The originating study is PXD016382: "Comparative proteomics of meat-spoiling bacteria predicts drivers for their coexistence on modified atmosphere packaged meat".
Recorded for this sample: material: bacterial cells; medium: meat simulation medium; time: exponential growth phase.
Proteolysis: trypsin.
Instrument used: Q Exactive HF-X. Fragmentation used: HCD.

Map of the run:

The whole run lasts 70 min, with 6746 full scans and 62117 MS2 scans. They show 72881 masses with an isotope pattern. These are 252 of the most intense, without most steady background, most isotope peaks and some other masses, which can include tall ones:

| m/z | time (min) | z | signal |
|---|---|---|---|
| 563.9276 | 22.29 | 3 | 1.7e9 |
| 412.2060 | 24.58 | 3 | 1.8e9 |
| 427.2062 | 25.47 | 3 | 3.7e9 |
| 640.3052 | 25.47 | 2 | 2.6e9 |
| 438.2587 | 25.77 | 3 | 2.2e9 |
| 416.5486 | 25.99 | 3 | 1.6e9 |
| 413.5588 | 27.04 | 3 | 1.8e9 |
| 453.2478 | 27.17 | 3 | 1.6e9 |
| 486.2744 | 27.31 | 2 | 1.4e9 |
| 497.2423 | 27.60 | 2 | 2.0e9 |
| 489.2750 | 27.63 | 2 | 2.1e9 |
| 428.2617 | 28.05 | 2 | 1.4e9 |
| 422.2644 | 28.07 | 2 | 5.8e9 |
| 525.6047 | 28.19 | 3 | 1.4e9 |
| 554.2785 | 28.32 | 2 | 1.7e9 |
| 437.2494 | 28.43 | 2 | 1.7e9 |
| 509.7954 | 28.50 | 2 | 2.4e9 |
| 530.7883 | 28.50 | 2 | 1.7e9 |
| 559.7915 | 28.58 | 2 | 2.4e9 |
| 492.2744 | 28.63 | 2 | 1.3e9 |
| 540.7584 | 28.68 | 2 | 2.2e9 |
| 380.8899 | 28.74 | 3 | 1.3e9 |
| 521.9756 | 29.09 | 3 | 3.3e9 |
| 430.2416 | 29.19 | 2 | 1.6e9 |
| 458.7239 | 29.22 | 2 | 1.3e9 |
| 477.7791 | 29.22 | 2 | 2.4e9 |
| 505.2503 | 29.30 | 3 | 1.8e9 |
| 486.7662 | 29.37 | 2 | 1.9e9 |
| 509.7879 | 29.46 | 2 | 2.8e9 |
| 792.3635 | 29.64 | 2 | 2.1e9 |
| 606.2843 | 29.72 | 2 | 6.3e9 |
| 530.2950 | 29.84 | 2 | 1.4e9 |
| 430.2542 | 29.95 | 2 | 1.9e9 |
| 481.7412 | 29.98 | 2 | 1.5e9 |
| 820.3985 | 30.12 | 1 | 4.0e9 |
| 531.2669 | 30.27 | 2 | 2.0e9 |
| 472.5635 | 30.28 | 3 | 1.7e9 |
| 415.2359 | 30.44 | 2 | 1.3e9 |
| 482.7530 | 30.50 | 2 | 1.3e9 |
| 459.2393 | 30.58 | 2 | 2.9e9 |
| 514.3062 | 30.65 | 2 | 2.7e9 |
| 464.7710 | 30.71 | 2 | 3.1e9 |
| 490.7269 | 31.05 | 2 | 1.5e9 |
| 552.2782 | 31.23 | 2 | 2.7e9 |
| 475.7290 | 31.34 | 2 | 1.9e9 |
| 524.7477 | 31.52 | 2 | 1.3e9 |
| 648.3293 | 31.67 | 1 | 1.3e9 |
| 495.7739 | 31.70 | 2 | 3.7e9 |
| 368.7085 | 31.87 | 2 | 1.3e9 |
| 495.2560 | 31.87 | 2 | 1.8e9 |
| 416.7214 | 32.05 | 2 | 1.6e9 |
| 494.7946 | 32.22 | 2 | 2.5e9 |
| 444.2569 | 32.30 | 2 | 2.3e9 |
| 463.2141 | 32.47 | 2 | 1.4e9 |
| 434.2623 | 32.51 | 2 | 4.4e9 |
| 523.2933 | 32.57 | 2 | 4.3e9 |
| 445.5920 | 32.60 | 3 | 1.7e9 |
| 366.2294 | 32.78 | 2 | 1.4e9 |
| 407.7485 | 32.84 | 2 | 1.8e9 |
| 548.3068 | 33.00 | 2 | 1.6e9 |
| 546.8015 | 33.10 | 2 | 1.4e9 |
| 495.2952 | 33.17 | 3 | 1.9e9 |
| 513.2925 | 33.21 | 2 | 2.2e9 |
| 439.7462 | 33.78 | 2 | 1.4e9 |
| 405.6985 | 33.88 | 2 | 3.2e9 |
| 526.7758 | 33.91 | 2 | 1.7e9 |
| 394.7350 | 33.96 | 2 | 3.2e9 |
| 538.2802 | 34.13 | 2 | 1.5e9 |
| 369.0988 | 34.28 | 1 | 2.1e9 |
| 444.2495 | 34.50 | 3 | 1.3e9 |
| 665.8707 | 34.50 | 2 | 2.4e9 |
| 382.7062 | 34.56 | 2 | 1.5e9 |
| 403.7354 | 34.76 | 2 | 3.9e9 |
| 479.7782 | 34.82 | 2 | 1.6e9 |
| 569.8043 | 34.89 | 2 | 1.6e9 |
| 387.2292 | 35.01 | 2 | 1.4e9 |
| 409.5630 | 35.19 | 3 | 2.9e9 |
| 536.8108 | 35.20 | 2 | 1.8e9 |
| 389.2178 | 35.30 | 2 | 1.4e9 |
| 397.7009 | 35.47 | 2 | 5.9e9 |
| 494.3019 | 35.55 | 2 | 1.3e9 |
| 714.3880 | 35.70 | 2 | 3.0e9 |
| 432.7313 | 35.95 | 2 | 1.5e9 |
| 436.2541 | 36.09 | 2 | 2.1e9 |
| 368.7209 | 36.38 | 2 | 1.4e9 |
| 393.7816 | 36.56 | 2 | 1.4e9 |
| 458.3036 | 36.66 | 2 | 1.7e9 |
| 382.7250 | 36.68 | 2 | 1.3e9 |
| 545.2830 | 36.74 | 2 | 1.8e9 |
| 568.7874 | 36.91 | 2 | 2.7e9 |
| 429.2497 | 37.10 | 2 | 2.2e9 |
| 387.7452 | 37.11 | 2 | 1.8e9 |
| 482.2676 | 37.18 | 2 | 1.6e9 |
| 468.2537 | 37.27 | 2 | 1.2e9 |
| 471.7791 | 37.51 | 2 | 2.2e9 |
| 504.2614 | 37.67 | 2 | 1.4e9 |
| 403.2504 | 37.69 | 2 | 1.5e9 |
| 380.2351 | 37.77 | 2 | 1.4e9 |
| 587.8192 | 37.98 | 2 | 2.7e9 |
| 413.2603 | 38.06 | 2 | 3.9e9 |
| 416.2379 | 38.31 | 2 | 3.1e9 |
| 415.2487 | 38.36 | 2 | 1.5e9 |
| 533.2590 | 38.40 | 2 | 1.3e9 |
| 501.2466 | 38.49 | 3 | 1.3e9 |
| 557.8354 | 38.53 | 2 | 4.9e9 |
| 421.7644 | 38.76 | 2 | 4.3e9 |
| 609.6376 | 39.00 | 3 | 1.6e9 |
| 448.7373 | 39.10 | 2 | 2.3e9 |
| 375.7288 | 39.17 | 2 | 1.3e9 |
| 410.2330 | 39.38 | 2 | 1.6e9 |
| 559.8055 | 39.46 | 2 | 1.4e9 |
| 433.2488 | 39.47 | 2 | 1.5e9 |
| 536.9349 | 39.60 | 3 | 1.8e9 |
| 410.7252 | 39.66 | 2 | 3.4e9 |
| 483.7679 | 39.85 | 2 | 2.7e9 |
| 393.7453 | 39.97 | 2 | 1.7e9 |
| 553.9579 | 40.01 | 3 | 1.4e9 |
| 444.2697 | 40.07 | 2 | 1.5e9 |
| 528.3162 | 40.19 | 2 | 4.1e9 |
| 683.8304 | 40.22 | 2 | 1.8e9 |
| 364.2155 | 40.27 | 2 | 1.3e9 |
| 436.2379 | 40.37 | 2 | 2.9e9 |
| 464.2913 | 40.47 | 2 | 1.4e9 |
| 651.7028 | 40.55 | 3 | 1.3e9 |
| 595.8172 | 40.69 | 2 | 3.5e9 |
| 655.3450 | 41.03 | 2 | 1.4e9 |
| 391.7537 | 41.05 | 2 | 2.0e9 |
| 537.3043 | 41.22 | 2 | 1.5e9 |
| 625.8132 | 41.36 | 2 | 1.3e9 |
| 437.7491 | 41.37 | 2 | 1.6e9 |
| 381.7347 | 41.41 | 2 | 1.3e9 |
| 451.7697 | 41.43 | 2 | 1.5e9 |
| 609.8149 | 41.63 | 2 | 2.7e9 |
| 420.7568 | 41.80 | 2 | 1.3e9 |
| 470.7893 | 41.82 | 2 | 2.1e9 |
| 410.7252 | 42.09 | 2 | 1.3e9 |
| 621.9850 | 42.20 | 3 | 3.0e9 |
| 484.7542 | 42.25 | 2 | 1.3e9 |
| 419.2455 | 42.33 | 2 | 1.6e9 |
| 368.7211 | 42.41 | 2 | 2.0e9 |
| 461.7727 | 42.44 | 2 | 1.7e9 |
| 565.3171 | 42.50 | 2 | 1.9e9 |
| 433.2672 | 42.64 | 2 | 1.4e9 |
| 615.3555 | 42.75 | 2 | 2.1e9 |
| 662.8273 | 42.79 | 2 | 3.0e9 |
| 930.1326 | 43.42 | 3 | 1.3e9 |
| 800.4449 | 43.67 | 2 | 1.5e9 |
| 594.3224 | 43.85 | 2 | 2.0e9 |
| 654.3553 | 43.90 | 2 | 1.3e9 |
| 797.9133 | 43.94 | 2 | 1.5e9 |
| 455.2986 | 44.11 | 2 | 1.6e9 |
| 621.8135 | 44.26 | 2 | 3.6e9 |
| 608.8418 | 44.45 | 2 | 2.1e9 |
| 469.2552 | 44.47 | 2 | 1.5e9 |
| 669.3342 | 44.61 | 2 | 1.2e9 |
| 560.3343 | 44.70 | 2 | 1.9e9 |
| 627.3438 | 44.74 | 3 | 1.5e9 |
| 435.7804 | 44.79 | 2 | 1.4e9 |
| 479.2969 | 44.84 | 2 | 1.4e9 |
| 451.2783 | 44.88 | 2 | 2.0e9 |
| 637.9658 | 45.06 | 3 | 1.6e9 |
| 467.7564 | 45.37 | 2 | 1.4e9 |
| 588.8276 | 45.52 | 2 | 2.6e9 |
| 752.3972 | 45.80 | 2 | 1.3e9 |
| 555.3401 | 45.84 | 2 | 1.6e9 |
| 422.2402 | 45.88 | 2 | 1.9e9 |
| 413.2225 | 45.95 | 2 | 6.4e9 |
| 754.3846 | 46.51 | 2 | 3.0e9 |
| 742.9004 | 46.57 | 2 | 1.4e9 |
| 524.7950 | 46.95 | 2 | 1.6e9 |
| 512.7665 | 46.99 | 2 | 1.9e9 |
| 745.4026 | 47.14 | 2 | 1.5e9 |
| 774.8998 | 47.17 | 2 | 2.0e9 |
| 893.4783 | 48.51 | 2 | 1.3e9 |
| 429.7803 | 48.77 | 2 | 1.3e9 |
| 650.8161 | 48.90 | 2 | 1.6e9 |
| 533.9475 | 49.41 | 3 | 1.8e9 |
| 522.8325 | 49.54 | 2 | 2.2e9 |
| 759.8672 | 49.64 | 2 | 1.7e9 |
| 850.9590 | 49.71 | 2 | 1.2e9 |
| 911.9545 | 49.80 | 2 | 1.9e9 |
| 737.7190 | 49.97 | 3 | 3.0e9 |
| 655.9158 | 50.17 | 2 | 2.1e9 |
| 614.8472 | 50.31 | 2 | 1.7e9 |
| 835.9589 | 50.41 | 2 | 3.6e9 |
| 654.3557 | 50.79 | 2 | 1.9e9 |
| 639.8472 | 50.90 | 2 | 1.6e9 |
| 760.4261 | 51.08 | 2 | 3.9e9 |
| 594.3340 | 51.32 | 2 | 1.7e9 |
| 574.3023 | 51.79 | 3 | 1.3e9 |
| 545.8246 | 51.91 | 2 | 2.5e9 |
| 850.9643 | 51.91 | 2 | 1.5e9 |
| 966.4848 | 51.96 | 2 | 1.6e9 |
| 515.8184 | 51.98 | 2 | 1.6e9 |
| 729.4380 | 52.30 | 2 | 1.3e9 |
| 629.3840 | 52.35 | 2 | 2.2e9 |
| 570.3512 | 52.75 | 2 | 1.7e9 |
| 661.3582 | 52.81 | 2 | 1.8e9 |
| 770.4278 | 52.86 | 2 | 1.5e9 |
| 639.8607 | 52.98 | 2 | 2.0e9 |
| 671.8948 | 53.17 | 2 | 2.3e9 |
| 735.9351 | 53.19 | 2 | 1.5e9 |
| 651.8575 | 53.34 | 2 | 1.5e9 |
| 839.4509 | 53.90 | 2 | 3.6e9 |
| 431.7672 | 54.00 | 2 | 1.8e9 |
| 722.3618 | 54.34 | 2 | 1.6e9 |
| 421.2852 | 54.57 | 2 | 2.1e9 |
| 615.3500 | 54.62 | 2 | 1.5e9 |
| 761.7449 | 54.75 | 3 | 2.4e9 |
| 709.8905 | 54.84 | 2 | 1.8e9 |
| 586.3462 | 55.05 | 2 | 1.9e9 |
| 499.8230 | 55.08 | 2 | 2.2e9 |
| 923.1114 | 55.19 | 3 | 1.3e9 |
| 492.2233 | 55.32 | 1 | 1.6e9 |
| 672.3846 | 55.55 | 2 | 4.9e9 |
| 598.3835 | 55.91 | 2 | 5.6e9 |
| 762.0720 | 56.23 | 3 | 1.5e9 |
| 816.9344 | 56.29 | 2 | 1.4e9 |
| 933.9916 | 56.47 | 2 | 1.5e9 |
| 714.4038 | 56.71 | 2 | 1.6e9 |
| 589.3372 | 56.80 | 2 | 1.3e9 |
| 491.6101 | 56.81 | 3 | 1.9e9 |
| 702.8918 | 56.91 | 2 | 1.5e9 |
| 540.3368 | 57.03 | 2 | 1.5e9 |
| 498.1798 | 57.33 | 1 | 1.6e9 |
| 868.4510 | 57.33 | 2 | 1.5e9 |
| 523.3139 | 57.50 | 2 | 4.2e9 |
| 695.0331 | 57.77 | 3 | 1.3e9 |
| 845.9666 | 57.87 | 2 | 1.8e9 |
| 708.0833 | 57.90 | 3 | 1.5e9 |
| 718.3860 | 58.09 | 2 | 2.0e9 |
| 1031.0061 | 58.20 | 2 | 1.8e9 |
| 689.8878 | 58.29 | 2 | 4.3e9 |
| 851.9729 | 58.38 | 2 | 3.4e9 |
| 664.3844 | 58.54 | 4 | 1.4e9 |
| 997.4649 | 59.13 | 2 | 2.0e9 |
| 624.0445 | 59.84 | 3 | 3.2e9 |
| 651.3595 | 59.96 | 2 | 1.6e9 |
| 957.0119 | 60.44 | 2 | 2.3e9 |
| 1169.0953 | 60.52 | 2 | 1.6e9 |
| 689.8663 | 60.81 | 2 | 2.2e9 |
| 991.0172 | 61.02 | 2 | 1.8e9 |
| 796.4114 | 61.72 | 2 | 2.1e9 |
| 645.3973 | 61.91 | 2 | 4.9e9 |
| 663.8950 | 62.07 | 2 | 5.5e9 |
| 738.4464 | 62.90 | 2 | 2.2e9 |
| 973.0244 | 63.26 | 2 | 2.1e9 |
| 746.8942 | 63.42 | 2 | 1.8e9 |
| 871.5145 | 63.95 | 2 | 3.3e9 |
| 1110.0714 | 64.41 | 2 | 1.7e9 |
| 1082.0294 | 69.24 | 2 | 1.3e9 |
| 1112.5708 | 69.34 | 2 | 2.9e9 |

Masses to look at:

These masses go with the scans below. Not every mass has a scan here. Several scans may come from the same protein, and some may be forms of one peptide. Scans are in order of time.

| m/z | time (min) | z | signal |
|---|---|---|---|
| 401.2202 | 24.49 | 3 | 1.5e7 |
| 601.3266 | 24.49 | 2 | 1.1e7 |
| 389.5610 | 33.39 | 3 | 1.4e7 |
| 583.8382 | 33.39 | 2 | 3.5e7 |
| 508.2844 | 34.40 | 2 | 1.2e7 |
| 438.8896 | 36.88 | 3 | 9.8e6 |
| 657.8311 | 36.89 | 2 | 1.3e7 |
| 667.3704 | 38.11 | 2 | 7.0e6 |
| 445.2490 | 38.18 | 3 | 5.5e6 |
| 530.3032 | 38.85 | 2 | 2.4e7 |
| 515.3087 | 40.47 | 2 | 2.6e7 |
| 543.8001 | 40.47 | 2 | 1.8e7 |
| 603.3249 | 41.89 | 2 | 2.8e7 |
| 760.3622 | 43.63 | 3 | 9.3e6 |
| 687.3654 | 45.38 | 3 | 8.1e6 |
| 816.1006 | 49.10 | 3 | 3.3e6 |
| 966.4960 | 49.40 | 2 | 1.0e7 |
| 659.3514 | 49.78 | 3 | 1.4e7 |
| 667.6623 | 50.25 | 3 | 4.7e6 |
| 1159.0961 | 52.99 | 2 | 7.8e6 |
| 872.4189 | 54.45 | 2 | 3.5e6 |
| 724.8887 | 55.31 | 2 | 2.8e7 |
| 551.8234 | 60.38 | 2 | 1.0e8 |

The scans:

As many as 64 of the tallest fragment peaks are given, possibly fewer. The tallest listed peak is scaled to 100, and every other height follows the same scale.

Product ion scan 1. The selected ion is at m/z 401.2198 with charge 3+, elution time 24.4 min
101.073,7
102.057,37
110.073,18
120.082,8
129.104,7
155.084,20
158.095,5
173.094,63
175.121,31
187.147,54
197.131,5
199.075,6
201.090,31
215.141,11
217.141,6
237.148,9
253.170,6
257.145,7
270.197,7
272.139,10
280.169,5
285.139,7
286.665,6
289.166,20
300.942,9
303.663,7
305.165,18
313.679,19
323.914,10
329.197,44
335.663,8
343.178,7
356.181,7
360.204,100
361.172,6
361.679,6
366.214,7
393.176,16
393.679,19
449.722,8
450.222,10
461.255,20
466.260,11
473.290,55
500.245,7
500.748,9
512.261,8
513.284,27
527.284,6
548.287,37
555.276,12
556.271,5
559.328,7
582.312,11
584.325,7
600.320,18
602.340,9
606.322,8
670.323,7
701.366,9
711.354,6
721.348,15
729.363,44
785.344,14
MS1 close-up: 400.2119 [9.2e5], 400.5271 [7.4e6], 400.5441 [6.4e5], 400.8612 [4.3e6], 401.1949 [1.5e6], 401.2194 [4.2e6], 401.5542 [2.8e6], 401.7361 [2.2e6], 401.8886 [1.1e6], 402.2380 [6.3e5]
Leading candidate: IRQDSELANR, 0.99
Peak assignments: y1 175.121 | y2 289.166 | y3 360.204 | y4 473.290 | y4++ 237.148 | y5 602.340 | b2 270.197 | b4 513.284 | b4++ 257.145 | b5 600.320 | b6 729.363 | y1-NH3 158.095 | y2-NH3 272.139 | y3-NH3 343.178 | y5-H2O 584.325 | b2-NH3 253.170 | b5-H2O 582.312 | b6-H2O 711.354 | b6-H2O++ 356.181 | a6 701.366 | Q immonium 101.073 | E immonium 102.057
Apparently also in the isolation window: AETLDGM(ox)HPGR, charge 3, m/z 400.53; its peaks: b2 201.090 | y3 329.197 | y4 466.260 | y6 670.323 | y7 785.344

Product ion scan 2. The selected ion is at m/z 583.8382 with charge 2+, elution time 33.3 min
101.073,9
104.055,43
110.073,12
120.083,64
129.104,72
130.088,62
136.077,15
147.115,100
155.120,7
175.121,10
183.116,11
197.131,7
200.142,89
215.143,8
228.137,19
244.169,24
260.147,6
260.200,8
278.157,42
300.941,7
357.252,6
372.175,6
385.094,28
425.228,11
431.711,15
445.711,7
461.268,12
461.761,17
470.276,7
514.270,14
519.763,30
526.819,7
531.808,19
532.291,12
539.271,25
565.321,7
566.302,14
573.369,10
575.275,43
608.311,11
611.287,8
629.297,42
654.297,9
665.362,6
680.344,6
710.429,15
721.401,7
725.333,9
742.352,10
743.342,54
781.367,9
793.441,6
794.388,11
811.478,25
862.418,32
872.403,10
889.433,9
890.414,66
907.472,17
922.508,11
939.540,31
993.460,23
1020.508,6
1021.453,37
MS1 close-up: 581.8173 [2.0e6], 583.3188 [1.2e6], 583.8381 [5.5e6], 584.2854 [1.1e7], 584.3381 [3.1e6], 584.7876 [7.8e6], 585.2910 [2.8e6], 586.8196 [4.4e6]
Leading candidate: NIQTHAELIK, 0.99
Peak assignments: y1 147.115 | y2 260.200 | y5 573.369 | y6 710.429 | y7 811.478 | y8 939.540 | y8++ 470.276 | y9++ 526.819 | b2 228.137 | b7 794.388 | b8 907.472 | y1-H2O 129.104 | y1-NH3 130.088 | y8-NH3 922.508 | y8-H2O++ 461.268 | y8-NH3++ 461.761 | a2 200.142 | Q immonium 101.073 | H immonium 110.073

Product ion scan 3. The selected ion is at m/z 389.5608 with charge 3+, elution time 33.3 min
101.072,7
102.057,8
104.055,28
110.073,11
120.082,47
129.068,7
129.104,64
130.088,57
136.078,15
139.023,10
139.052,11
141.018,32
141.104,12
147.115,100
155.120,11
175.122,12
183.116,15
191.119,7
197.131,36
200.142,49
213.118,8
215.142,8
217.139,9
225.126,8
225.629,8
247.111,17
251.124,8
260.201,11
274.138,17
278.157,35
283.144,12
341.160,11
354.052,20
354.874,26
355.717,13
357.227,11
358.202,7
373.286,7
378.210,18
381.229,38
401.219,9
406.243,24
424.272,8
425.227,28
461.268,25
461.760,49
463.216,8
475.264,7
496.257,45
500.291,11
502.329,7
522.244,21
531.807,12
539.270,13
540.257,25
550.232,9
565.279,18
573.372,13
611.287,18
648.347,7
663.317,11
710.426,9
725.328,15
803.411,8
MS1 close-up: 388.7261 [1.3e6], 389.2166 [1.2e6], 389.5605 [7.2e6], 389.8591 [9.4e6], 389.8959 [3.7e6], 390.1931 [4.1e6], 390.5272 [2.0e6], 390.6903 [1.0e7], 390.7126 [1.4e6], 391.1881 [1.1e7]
The same neutral mass as scan 2, at another charge and at about the same time. Recurring here: scan 2's y1, y2, y5 and y6.
Leading candidate: NIQTHAELIK, 0.99
Peak assignments: y1 147.115 | y2 260.201 | y3 373.286 | y4 502.329 | y5 573.372 | y6 710.426 | y6++ 355.717 | y7++ 406.243 | y1-H2O 129.104 | y1-NH3 130.088 | y8-H2O++ 461.268 | y8-NH3++ 461.760 | a2 200.142 | Q immonium 101.072 | E immonium 102.057 | H immonium 110.073

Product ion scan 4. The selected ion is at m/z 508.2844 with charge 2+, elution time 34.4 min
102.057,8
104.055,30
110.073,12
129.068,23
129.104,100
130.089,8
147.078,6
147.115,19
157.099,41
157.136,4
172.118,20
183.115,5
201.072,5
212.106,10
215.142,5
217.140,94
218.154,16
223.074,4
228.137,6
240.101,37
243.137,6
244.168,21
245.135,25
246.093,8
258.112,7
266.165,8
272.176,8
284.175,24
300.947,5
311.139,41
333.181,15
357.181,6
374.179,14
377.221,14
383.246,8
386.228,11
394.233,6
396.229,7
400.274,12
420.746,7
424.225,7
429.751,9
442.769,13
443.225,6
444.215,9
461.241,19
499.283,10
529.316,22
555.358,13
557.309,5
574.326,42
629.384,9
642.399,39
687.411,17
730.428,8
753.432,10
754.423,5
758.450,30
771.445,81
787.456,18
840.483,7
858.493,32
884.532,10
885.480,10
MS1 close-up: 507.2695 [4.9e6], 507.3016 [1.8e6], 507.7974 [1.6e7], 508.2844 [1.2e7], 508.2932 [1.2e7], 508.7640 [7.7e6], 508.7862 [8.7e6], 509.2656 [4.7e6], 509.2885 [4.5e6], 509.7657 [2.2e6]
Leading candidate: EQALLQDAK, 0.99
Peak assignments: y1 147.115 | y2 218.154 | y3 333.181 | y4 461.241 | y5 574.326 | y6 687.411 | y7 758.450 | b2 258.112 | y1-H2O 129.104 | y1-NH3 130.089 | y4-NH3 444.215 | b2-H2O 240.101 | b3-H2O 311.139 | b4-H2O 424.225 | a1 102.057 | int LQD 357.181
Apparently also in the isolation window: MIEIEKPR, charge 2, m/z 508.29; its peaks: b2 245.135 | y2 272.176 | b3 374.179 | y3 400.274 | y4 529.316 | y5 642.399 | y6 771.445 | y7 884.532

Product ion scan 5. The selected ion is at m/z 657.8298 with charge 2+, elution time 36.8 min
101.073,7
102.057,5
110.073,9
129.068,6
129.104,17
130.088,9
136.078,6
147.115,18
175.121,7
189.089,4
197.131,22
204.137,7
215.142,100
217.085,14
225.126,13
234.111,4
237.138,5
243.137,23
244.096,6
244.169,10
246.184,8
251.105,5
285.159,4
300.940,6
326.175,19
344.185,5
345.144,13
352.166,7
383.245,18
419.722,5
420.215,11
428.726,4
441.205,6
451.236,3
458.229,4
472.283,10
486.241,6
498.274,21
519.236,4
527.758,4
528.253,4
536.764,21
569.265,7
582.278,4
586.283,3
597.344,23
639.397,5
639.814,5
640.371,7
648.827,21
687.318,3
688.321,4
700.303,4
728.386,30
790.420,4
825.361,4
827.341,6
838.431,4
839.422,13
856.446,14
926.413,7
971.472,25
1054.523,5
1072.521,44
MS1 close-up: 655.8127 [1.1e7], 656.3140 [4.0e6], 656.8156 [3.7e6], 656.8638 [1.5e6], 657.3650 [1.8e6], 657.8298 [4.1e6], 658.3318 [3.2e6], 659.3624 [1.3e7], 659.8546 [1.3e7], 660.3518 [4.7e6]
Leading candidate: EITDQMVDHVK, 0.99
Peak assignments: y1 147.115 | y2 246.184 | y3 383.245 | y4 498.274 | y5 597.344 | y6 728.386 | y7 856.446 | y7++ 428.726 | y8 971.472 | y8++ 486.241 | y9 1072.521 | y9++ 536.764 | b2 243.137 | b3 344.185 | y1-H2O 129.104 | y1-NH3 130.088 | y7-H2O 838.431 | y7-NH3 839.422 | y7-H2O++ 419.722 | y7-NH3++ 420.215 | y9-H2O++ 527.758 | y9-NH3++ 528.253 | b2-H2O 225.126 | b3-H2O 326.175 | b4-H2O 441.205 | b5-H2O 569.265 | b6-H2O 700.303 | a1 102.057 | a2 215.142 | prec-H2O++ 648.827 | int TD-CO 189.089 | int TD 217.085 | int HV 237.138 | int DQ 244.096 | int TDQ 345.144 | int VDH 352.166 | int VDHV 451.236 | int ITDQ 458.229 | Q immonium 101.073 | H immonium 110.073

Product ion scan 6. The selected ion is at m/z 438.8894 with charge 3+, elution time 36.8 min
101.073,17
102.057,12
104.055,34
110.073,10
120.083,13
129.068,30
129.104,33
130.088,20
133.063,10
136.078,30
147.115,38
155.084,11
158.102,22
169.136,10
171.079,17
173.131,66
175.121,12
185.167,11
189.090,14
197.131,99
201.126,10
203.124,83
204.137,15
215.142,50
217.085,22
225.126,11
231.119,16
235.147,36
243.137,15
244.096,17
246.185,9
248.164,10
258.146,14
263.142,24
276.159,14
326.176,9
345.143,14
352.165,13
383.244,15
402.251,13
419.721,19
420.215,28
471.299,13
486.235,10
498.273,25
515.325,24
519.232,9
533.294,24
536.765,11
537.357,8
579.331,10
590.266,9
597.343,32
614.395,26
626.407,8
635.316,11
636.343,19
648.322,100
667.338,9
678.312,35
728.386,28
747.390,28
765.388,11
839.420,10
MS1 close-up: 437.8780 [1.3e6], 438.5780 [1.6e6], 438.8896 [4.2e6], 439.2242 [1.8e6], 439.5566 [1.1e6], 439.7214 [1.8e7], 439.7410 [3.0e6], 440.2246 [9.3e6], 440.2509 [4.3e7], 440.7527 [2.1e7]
Same neutral mass as scan 5, in a different charge state and at about the same time. The peaks in common include that scan's b2, y1, y2, y3, y4, y5, y6 and y9++.
Leading candidate: EITDQMVDHVK, 0.99
Peak assignments: y1 147.115 | y2 246.185 | y3 383.244 | y4 498.273 | y5 597.343 | y6 728.386 | y9++ 536.765 | b2 243.137 | y1-H2O 129.104 | y1-NH3 130.088 | y5-H2O 579.331 | y7-NH3 839.420 | y7-H2O++ 419.721 | y7-NH3++ 420.215 | b2-H2O 225.126 | b3-H2O 326.176 | a1 102.057 | a2 215.142 | int TDQ 345.143 | int VDH 352.165 | Q immonium 101.073 | M immonium 104.055 | H immonium 110.073

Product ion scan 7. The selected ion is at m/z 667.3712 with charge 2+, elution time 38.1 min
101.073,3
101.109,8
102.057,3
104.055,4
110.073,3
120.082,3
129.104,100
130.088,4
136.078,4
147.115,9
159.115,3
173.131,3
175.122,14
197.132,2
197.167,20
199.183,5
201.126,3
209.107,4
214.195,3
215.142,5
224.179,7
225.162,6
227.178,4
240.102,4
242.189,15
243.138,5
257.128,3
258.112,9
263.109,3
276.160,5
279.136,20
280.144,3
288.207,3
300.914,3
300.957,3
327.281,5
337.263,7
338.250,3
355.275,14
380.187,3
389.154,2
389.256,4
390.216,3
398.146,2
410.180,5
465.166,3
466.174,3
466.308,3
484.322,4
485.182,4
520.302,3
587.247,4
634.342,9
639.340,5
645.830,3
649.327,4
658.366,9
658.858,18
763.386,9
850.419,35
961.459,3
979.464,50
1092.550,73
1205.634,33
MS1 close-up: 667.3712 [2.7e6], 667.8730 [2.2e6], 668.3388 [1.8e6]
Leading candidate: KLIESENMTLR, 0.99
Peak assignments: y1 175.122 | y2 288.207 | y3 389.256 | y4 520.302 | y5 634.342 | y6 763.386 | y7 850.419 | y8 979.464 | y9 1092.550 | y10 1205.634 | b2 242.189 | b3 355.275 | b4 484.322 | y8-H2O 961.459 | b2-H2O 224.179 | b2-NH3 225.162 | b3-H2O 337.263 | b3-NH3 338.250 | b4-H2O 466.308 | a1 101.109 | a2 214.195 | a3 327.281 | prec-H2O++ 658.366 | prec-NH3++ 658.858 | int TL-H2O 197.132 | int LI-CO 199.183 | int TL 215.142 | int LI 227.178 | int IE 243.138 | E immonium 102.057 | M immonium 104.055

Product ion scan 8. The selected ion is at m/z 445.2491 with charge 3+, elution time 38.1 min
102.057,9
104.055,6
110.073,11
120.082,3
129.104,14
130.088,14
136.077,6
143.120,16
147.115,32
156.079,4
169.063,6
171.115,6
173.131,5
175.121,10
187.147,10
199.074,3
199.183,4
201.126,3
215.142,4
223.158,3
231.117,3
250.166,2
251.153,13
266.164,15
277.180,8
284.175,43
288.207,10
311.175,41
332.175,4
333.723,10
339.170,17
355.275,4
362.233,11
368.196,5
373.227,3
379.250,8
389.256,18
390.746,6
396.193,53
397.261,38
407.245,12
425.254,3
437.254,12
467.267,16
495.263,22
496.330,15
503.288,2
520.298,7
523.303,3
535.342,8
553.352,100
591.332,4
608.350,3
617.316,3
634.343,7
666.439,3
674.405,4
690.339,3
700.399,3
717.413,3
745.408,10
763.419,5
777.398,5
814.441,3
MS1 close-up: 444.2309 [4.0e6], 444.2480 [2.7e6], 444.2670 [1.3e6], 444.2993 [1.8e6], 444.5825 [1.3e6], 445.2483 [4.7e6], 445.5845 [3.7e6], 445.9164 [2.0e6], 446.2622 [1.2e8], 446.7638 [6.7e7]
Same neutral mass as scan 7, at another charge and at about the same time. Recurring here: that scan's b3, y1, y2, y3, y4 and y5.
Leading candidate: KLIESENMTLR, 0.90
Peak assignments: y1 175.121 | y2 288.207 | y3 389.256 | y4 520.298 | y5 634.343 | b3 355.275 | b6 700.399 | b7 814.441 | y5-NH3 617.316 | E immonium 102.057 | M immonium 104.055

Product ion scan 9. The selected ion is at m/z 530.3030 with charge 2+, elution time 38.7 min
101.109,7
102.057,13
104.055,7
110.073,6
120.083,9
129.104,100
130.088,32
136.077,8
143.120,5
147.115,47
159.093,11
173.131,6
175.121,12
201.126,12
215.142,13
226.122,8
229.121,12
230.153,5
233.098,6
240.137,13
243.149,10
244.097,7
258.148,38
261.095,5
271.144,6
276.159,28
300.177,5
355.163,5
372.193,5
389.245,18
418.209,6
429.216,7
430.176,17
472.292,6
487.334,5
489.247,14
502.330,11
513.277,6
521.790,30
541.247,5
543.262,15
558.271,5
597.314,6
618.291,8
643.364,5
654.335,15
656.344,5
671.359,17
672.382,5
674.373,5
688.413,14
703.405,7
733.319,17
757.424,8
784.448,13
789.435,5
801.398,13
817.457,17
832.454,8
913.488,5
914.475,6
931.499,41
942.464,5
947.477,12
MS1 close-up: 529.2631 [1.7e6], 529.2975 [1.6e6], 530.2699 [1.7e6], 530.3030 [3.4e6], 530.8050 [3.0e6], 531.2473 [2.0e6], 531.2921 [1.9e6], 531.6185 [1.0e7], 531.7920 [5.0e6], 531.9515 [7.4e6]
Leading candidate: KNEWLIEK, 0.99
Peak assignments: y1 147.115 | y2 276.159 | y3 389.245 | y4 502.330 | y5 688.413 | y6 817.457 | y7 931.499 | b2 243.149 | b3 372.193 | b4 558.271 | b5 671.359 | b6 784.448 | b7 913.488 | y1-H2O 129.104 | y1-NH3 130.088 | y2-H2O 258.148 | y7-NH3 914.475 | b2-NH3 226.122 | b3-NH3 355.163 | b4-NH3 541.247 | b5-NH3 654.335 | a1 101.109 | a5 643.364 | prec-NH3++ 521.790 | int NE 244.097 | int WL 300.177 | int EWL 429.216 | int NEW 430.176 | int NEWL 543.262 | E immonium 102.057 | W immonium 159.093

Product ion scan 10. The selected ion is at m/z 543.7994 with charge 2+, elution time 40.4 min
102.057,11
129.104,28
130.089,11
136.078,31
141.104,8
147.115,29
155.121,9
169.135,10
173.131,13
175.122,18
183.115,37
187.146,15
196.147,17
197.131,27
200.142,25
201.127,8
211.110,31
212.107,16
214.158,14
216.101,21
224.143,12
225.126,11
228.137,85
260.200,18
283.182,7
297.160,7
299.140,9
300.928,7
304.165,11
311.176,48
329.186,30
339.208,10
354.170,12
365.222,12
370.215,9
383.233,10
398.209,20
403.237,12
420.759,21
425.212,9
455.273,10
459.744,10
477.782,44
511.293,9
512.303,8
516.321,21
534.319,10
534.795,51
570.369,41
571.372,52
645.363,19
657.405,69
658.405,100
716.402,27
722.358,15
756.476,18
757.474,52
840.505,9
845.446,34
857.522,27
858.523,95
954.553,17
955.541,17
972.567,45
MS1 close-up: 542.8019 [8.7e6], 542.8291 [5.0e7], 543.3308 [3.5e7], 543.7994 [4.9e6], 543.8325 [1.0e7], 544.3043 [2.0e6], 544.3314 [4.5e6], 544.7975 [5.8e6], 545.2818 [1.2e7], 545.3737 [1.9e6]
Leading candidate: QLEAELVER, 0.99
Peak assignments: y1 175.122 | y2 304.165 | y3 403.237 | y4 516.321 | y5 645.363 | y6 716.402 | y7 845.446 | b2-H2O 224.143 | b2-NH3 225.126 | b3-NH3 354.170 | b4-NH3 425.212 | a2 214.158 | prec-H2O++ 534.795 | E immonium 102.057

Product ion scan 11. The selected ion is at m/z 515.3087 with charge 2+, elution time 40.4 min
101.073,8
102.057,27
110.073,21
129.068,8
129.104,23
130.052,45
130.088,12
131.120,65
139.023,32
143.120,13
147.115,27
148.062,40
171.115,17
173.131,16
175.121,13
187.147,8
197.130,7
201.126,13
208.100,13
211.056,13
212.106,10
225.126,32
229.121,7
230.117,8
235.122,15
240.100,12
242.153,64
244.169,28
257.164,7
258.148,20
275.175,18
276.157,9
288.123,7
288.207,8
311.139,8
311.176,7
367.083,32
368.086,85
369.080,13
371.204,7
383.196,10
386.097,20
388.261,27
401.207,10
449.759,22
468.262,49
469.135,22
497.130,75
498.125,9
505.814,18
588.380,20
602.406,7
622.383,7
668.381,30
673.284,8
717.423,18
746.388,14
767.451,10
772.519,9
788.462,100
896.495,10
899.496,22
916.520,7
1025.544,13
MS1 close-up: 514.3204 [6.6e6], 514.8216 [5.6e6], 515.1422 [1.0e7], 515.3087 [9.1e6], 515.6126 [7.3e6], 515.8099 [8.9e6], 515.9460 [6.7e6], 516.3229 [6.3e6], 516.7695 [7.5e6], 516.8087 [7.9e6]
Leading candidate: LQAESILQK, 0.99
Peak assignments: y1 147.115 | y2 275.175 | y3 388.261 | y5 588.380 | y6 717.423 | y7 788.462 | y8 916.520 | b2 242.153 | y1-H2O 129.104 | y1-NH3 130.088 | y2-H2O 257.164 | y2-NH3 258.148 | y8-NH3 899.496 | y8-H2O++ 449.759 | b2-NH3 225.126 | int AES 288.123 | int AESI 401.207 | Q immonium 101.073 | E immonium 102.057

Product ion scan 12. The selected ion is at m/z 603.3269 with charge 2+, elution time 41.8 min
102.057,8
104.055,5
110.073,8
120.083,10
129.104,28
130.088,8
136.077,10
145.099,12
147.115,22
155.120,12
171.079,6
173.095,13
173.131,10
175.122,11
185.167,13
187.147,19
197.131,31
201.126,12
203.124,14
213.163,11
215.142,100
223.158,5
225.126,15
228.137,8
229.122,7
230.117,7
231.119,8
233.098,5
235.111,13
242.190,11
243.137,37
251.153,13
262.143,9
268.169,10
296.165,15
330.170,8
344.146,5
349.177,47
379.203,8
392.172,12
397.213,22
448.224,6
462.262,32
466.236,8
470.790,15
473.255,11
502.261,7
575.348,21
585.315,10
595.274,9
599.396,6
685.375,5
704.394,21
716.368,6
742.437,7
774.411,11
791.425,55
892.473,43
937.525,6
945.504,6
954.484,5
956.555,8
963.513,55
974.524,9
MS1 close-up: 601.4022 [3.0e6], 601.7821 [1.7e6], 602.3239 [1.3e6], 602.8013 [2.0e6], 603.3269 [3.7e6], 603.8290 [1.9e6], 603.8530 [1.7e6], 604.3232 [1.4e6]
Leading candidate: ELATSEIISDK, 0.99
Peak assignments: y1 147.115 | y2 262.143 | y3 349.177 | y4 462.262 | y5 575.348 | y6 704.394 | y7 791.425 | y8 892.473 | y9 963.513 | b2 243.137 | b5 502.261 | y1-H2O 129.104 | y1-NH3 130.088 | y9-H2O 945.504 | y9-H2O++ 473.255 | b2-H2O 225.126 | b3-H2O 296.165 | b4-H2O 397.213 | a1 102.057 | a2 215.142 | int AT-CO 145.099 | int AT 173.095 | int IS-CO 173.131 | int IS 201.126 | int SEI 330.170

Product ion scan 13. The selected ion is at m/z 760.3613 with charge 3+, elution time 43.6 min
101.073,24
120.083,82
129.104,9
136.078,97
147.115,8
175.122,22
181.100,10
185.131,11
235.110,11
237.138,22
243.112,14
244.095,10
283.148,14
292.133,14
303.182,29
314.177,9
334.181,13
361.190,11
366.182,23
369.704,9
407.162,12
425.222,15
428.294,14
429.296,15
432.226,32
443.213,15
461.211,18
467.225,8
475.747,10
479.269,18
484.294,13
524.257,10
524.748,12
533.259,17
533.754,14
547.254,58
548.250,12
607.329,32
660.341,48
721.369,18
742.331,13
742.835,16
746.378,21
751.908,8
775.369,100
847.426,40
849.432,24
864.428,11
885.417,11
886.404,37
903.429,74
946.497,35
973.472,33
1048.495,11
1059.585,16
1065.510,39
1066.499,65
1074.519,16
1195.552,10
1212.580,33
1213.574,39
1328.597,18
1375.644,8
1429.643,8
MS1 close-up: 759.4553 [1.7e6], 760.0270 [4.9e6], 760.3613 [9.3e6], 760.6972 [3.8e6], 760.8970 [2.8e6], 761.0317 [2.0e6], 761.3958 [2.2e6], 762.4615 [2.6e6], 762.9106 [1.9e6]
Leading candidate: VHELQNQTDFYQDIDEQR with an M+1 precursor, 0.99
Peak assignments: y1 175.122 | y2 303.182 | y3 432.226 | y4 547.254 | y5 660.341 | y6 775.369 | y7 903.429 | y8 1066.499 | y8++ 533.754 | y9 1213.574 | y10 1328.597 | y11 1429.643 | b2 237.138 | b3 366.182 | b4 479.269 | b5 607.329 | b6 721.369 | b6++ 361.190 | b7 849.432 | b7++ 425.222 | b8++ 475.747 | b9 1065.510 | b9++ 533.259 | b10 1212.580 | b11 1375.644 | y7-H2O 885.417 | y7-NH3 886.404 | y7-H2O++ 443.213 | b9-H2O++ 524.257 | b9-NH3++ 524.748 | b10-NH3 1195.552 | int QN 243.112 | int QD 244.095 | int YQ 292.133 | int YQD 407.162 | Q immonium 101.073 | F immonium 120.083 | Y immonium 136.078

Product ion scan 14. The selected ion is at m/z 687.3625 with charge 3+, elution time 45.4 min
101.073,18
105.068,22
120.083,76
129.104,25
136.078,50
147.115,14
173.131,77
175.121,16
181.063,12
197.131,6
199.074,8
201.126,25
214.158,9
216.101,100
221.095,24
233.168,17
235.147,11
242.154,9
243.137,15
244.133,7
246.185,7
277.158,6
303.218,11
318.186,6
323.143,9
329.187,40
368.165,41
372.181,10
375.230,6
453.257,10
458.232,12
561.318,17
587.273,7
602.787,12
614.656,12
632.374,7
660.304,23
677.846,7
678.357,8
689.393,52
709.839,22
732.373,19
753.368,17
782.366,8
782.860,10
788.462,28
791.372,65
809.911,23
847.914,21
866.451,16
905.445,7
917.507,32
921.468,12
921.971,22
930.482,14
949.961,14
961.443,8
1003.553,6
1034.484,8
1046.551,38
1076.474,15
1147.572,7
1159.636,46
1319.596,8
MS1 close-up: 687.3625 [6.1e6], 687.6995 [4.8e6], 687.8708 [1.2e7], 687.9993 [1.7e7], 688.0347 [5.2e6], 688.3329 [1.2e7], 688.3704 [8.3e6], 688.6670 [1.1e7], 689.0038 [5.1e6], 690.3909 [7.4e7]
Leading candidate: TVQLLETQLEEEQTDRK, 0.99
Peak assignments: y1 147.115 | y2 303.218 | y7 905.445 | y8 1034.484 | y9 1147.572 | y12++ 753.368 | y13++ 809.911 | y14++ 866.451 | y15++ 930.482 | b2 201.126 | b3 329.187 | y1-H2O 129.104 | y15-NH3++ 921.971 | a2 173.131 | int LEE 372.181 | Q immonium 101.073
Apparently also in the isolation window: YGFIYVDKDNDGNGTLDR, charge 3, m/z 688.00; its peaks: y1 175.121 | b2 221.095 | b3 368.165 | y7 732.373 | y9 961.443 | y10 1076.474 | y12 1319.596

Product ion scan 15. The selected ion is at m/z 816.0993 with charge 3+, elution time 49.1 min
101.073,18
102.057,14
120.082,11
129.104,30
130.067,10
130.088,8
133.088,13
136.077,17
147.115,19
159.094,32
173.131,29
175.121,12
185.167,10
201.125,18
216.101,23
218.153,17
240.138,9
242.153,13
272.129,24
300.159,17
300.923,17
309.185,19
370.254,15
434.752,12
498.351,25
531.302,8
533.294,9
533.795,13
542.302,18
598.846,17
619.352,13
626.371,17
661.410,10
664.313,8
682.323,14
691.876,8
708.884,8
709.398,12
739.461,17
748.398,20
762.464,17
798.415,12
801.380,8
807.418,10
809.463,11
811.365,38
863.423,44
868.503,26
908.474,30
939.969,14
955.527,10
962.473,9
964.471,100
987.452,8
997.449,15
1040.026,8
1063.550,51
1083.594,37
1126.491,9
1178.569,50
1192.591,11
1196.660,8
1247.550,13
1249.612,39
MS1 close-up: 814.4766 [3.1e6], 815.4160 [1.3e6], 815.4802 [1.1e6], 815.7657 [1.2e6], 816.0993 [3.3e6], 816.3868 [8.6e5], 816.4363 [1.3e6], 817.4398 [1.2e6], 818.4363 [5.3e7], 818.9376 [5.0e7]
Leading candidate: KQIQQLESQLADVTDENSSLAK with an M+1 precursor, 0.99
Peak assignments: y1 147.115 | y2 218.153 | y6 619.352 | y7 748.398 | y8 863.423 | y9 964.471 | y10 1063.550 | y11 1178.569 | y12 1249.612 | b3 370.254 | b5 626.371 | b6 739.461 | b7 868.503 | b7++ 434.752 | b8 955.527 | b9 1083.594 | b9++ 542.302 | b10 1196.660 | b10++ 598.846 | b12++ 691.876 | y1-H2O 129.104 | y1-NH3 130.088 | y2-NH3 201.125 | b2-NH3 240.138 | b2-H2O++ 120.082 | b9-H2O++ 533.294 | b9-NH3++ 533.795 | b17-NH3++ 962.473 | int SQ 216.101 | int QI 242.153 | int LAD 300.159 | Q immonium 101.073 | E immonium 102.057

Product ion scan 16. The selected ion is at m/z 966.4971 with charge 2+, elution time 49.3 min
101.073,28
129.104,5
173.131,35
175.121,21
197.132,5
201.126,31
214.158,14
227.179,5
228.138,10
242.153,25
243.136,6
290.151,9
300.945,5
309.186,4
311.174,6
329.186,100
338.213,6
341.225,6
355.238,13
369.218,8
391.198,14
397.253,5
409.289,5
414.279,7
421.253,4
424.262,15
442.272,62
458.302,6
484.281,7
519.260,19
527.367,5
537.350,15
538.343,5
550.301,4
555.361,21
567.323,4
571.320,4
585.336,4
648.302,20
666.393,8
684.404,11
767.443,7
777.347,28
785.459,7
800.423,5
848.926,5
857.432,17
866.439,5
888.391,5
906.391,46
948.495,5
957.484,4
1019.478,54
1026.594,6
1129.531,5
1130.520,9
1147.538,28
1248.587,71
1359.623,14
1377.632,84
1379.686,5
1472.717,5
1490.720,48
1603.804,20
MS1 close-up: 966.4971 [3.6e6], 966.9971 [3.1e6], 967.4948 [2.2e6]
Relative to scan 14, the neutral mass is about 128.09 Da lighter. Recurring here: that scan's b2 and b3. Shifted by that mass, divided by the ion's charge: that scan's y7 to 777.347 (y6 here), y8 to 906.391 (y7 here), y9 to 1019.478 (y8 here), y15++ to 866.439 (y14++ here).
Leading candidate: TVQLLETQLEEEQTDR, 0.99
Peak assignments: y1 175.121 | y2 290.151 | y3 391.198 | y4 519.260 | y5 648.302 | y6 777.347 | y7 906.391 | y8 1019.478 | y9 1147.538 | y10 1248.587 | y11 1377.632 | y12 1490.720 | y13 1603.804 | y14++ 866.439 | b2 201.126 | b3 329.186 | b4 442.272 | b5 555.361 | b6 684.404 | b7 785.459 | b9 1026.594 | y9-H2O 1129.531 | y9-NH3 1130.520 | y11-H2O 1359.623 | y12-H2O 1472.717 | y14-H2O++ 857.432 | b3-H2O 311.174 | b4-H2O 424.262 | b5-H2O 537.350 | b6-H2O 666.393 | b7-H2O 767.443 | a2 173.131 | a4 414.279 | a5 527.367 | prec-H2O++ 957.484 | int QL-CO 214.158 | int LL 227.179 | int VQ 228.138 | int QL 242.153 | int LE 243.136 | int VQL 341.225 | int QLL 355.238 | int QLLE 484.281 | Q immonium 101.073

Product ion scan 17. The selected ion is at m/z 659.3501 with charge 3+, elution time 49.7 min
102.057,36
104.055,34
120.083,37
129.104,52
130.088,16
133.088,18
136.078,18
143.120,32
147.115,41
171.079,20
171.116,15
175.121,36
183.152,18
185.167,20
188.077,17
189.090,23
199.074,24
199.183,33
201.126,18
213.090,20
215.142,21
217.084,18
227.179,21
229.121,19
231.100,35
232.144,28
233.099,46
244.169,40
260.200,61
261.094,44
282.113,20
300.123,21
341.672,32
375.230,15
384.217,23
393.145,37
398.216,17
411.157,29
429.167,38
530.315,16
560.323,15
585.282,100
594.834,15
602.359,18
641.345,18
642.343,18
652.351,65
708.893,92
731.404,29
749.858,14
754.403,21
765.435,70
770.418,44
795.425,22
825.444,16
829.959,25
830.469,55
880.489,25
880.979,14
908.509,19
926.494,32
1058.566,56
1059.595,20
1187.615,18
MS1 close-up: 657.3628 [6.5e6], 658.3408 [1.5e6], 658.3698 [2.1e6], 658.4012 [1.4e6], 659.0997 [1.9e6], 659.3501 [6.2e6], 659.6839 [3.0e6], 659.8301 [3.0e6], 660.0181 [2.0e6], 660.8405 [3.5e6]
Leading candidate: ESTELLDETKVEVQDLK, 0.99
Peak assignments: y1 147.115 | y2 260.200 | y3 375.230 | y5 602.359 | y6 731.404 | y7 830.469 | y9++ 530.315 | y10++ 594.834 | y11++ 652.351 | y12++ 708.893 | y13++ 765.435 | y14++ 829.959 | y15++ 880.489 | b2 217.084 | y1-H2O 129.104 | y1-NH3 130.088 | b2-H2O 199.074 | b3-H2O 300.123 | b4-H2O 429.167 | a1 102.057 | a2 189.090

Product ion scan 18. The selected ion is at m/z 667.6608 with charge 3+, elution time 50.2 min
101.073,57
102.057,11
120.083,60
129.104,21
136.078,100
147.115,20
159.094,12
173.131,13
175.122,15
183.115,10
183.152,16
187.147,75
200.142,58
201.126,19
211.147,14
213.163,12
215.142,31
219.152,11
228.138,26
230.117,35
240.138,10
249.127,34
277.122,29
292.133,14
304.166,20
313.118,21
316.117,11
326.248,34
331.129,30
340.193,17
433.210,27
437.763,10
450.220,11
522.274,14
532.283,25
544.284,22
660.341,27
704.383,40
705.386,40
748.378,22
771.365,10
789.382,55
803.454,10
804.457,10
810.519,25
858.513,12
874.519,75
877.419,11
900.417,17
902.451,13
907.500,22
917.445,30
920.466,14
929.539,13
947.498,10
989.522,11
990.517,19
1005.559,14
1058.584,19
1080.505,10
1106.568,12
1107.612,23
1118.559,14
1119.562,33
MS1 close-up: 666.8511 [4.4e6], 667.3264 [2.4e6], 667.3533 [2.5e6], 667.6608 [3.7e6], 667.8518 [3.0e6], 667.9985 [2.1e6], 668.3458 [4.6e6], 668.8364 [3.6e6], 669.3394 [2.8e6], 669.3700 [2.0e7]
Leading candidate: EKEWFSLYQEQVEER with an M+1 precursor, 0.99
Peak assignments: y1 175.122 | y2 304.166 | y3 433.210 | y4 532.283 | y5 660.341 | y6 789.382 | y7 917.445 | y8 1080.505 | b7 920.466 | y7-NH3 900.417 | y7-H2O++ 450.220 | b2-H2O 240.138 | b7-H2O 902.451 | a1 102.057 | Q immonium 101.073 | F immonium 120.083 | Y immonium 136.078 | W immonium 159.094

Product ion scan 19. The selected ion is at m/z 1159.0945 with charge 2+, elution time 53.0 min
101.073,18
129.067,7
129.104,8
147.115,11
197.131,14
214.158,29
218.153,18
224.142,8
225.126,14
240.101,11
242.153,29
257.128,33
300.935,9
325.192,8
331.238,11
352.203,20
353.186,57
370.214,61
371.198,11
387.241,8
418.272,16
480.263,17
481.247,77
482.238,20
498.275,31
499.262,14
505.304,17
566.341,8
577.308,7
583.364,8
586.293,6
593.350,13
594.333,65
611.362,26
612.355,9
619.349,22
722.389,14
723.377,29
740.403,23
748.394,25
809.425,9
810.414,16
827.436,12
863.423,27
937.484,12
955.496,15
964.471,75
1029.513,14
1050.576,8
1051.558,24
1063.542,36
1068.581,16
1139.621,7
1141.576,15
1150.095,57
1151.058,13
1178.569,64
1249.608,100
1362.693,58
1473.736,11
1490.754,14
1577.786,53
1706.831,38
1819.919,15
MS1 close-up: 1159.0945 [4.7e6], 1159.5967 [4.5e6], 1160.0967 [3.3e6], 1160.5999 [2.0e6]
Leading candidate: QIQQLESQLADVTDENSSLAK, 0.99
Peak assignments: y1 147.115 | y2 218.153 | y3 331.238 | y4 418.272 | y5 505.304 | y6 619.349 | y7 748.394 | y8 863.423 | y9 964.471 | y10 1063.542 | y11 1178.569 | y12 1249.608 | y13 1362.693 | y14 1490.754 | y15 1577.786 | y16 1706.831 | y17 1819.919 | b2 242.153 | b3 370.214 | b4 498.275 | b5 611.362 | b6 740.403 | b7 827.436 | b8 955.496 | b9 1068.581 | b10 1139.621 | y1-H2O 129.104 | y14-NH3 1473.736 | y19-H2O++ 1029.513 | b2-H2O 224.142 | b2-NH3 225.126 | b3-H2O 352.203 | b3-NH3 353.186 | b4-H2O 480.263 | b4-NH3 481.247 | b5-H2O 593.350 | b5-NH3 594.333 | b6-H2O 722.389 | b6-NH3 723.377 | b7-H2O 809.425 | b7-NH3 810.414 | b8-H2O 937.484 | b9-H2O 1050.576 | b9-NH3 1051.558 | a1 101.073 | a2 214.158 | a5 583.364 | prec-H2O++ 1150.095 | int QQ 257.128 | int QLE 371.198

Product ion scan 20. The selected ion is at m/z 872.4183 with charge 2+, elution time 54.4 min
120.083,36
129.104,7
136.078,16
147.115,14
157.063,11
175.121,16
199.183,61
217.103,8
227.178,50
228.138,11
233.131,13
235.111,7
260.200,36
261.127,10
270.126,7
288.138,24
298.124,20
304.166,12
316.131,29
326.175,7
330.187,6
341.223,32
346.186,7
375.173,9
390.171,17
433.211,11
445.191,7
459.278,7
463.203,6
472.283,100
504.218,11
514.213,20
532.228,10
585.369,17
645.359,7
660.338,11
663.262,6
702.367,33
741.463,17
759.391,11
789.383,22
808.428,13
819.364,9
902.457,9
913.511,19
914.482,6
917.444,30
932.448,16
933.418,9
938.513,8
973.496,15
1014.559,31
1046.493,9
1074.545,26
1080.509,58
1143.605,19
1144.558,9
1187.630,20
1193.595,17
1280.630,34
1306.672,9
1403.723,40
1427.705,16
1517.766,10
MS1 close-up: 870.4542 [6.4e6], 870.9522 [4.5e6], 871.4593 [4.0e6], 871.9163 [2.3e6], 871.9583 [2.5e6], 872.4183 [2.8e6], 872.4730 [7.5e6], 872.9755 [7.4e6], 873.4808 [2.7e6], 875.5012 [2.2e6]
Leading candidate: EWFSLYQEQVEER with an M+1 precursor, 0.99
Peak assignments: y1 175.121 | y2 304.166 | y3 433.211 | y5 660.338 | y6 789.383 | y7 917.444 | y8 1080.509 | y9 1193.595 | y10 1280.630 | y11 1427.705 | b2 316.131 | b3 463.203 | b2-H2O 298.124 | b3-H2O 445.191 | b4-H2O 532.228 | a2 288.138 | F immonium 120.083 | Y immonium 136.078

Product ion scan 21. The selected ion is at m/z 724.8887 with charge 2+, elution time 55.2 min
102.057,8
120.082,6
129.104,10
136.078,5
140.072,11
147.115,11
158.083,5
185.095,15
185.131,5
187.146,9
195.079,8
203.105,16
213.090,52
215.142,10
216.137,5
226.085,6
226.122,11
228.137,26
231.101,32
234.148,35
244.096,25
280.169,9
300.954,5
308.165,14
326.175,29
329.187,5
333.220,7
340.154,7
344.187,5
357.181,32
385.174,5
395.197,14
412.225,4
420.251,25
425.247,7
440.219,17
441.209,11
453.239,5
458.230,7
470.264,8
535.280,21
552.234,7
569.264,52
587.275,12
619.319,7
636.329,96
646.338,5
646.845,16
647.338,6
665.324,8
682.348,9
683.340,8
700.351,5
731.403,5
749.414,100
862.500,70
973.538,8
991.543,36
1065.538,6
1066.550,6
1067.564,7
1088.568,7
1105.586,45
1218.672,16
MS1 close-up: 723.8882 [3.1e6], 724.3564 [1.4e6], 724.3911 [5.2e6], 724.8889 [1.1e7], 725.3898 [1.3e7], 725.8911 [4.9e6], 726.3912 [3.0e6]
Leading candidate: ETLNELITDSVSK, 0.99
Peak assignments: y1 147.115 | y2 234.148 | y3 333.220 | y4 420.251 | y5 535.280 | y6 636.329 | y7 749.414 | y8 862.500 | y9 991.543 | y10 1105.586 | y11 1218.672 | b2 231.101 | b3 344.187 | b4 458.230 | b5 587.275 | y1-H2O 129.104 | y2-H2O 216.137 | y7-H2O 731.403 | y9-H2O 973.538 | y10-NH3 1088.568 | b2-H2O 213.090 | b3-H2O 326.175 | b4-H2O 440.219 | b4-NH3 441.209 | b5-H2O 569.264 | b6-H2O 682.348 | b6-NH3 683.340 | a1 102.057 | a2 203.105 | int TL-CO 187.146 | int TL 215.142 | int NE-H2O 226.085 | int LN 228.137 | int NE 244.096 | int TLN 329.187 | int LNE 357.181 | int LNEL 470.264

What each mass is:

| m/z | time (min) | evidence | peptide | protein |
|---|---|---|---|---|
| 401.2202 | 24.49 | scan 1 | IRQDSELANR | Uncharacterized protein (A0A2R8A1N8) |
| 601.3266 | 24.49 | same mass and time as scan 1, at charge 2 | IRQDSELANR | Uncharacterized protein (A0A2R8A1N8) |
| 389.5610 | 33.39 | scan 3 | NIQTHAELIK | Uncharacterized protein (A0A2R8A1N8) |
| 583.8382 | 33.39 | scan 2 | NIQTHAELIK | Uncharacterized protein (A0A2R8A1N8) |
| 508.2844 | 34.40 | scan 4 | EQALLQDAK | Uncharacterized protein (A0A2R8A1N8) |
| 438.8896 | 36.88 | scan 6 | EITDQMVDHVK | Uncharacterized protein (A0A2R8A1N8) |
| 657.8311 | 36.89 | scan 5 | EITDQMVDHVK | Uncharacterized protein (A0A2R8A1N8) |
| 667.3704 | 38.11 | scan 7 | KLIESENMTLR | Uncharacterized protein (A0A2R8A1N8) |
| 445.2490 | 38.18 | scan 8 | KLIESENMTLR | Uncharacterized protein (A0A2R8A1N8) |
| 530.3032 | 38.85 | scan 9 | KNEWLIEK | Uncharacterized protein (A0A2R8A1N8) |
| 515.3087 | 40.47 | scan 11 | LQAESILQK | Uncharacterized protein (A0A2R8A1N8) |
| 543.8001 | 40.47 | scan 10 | QLEAELVER | Uncharacterized protein (A0A2R8A1N8) |
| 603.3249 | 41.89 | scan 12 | ELATSEIISDK | Uncharacterized protein (A0A2R8A1N8) |
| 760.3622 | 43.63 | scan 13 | VHELQNQTDFYQDIDEQR with an M+1 precursor | Uncharacterized protein (A0A2R8A1N8) |
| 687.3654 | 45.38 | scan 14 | TVQLLETQLEEEQTDRK | Uncharacterized protein (A0A2R8A1N8) |
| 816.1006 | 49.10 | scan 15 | KQIQQLESQLADVTDENSSLAK with an M+1 precursor | Uncharacterized protein (A0A2R8A1N8) |
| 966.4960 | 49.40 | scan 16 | TVQLLETQLEEEQTDR | Uncharacterized protein (A0A2R8A1N8) |
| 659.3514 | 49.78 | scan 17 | ESTELLDETKVEVQDLK | Uncharacterized protein (A0A2R8A1N8) |
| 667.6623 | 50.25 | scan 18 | EKEWFSLYQEQVEER with an M+1 precursor | Uncharacterized protein (A0A2R8A1N8) |
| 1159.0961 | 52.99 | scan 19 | QIQQLESQLADVTDENSSLAK | Uncharacterized protein (A0A2R8A1N8) |
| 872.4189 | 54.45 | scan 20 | EWFSLYQEQVEER with an M+1 precursor | Uncharacterized protein (A0A2R8A1N8) |
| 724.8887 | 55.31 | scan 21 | ETLNELITDSVSK | Uncharacterized protein (A0A2R8A1N8) |
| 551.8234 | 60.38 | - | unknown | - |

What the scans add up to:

- Scans 1, 2, 3, 4, 5, 6, 7, 8, 9, 10, 11, 12, 13, 14, 15, 16, 17, 18, 19, 20 and 21: 18 peptides of Uncharacterized protein (CKN69_11470, A0A2R8A1N8). These scans cover residues 24-47, 102-110, 145-154, 168-185, 198-225, 242-256, 279-296, 359-366 and 372-430 of its 437 residues.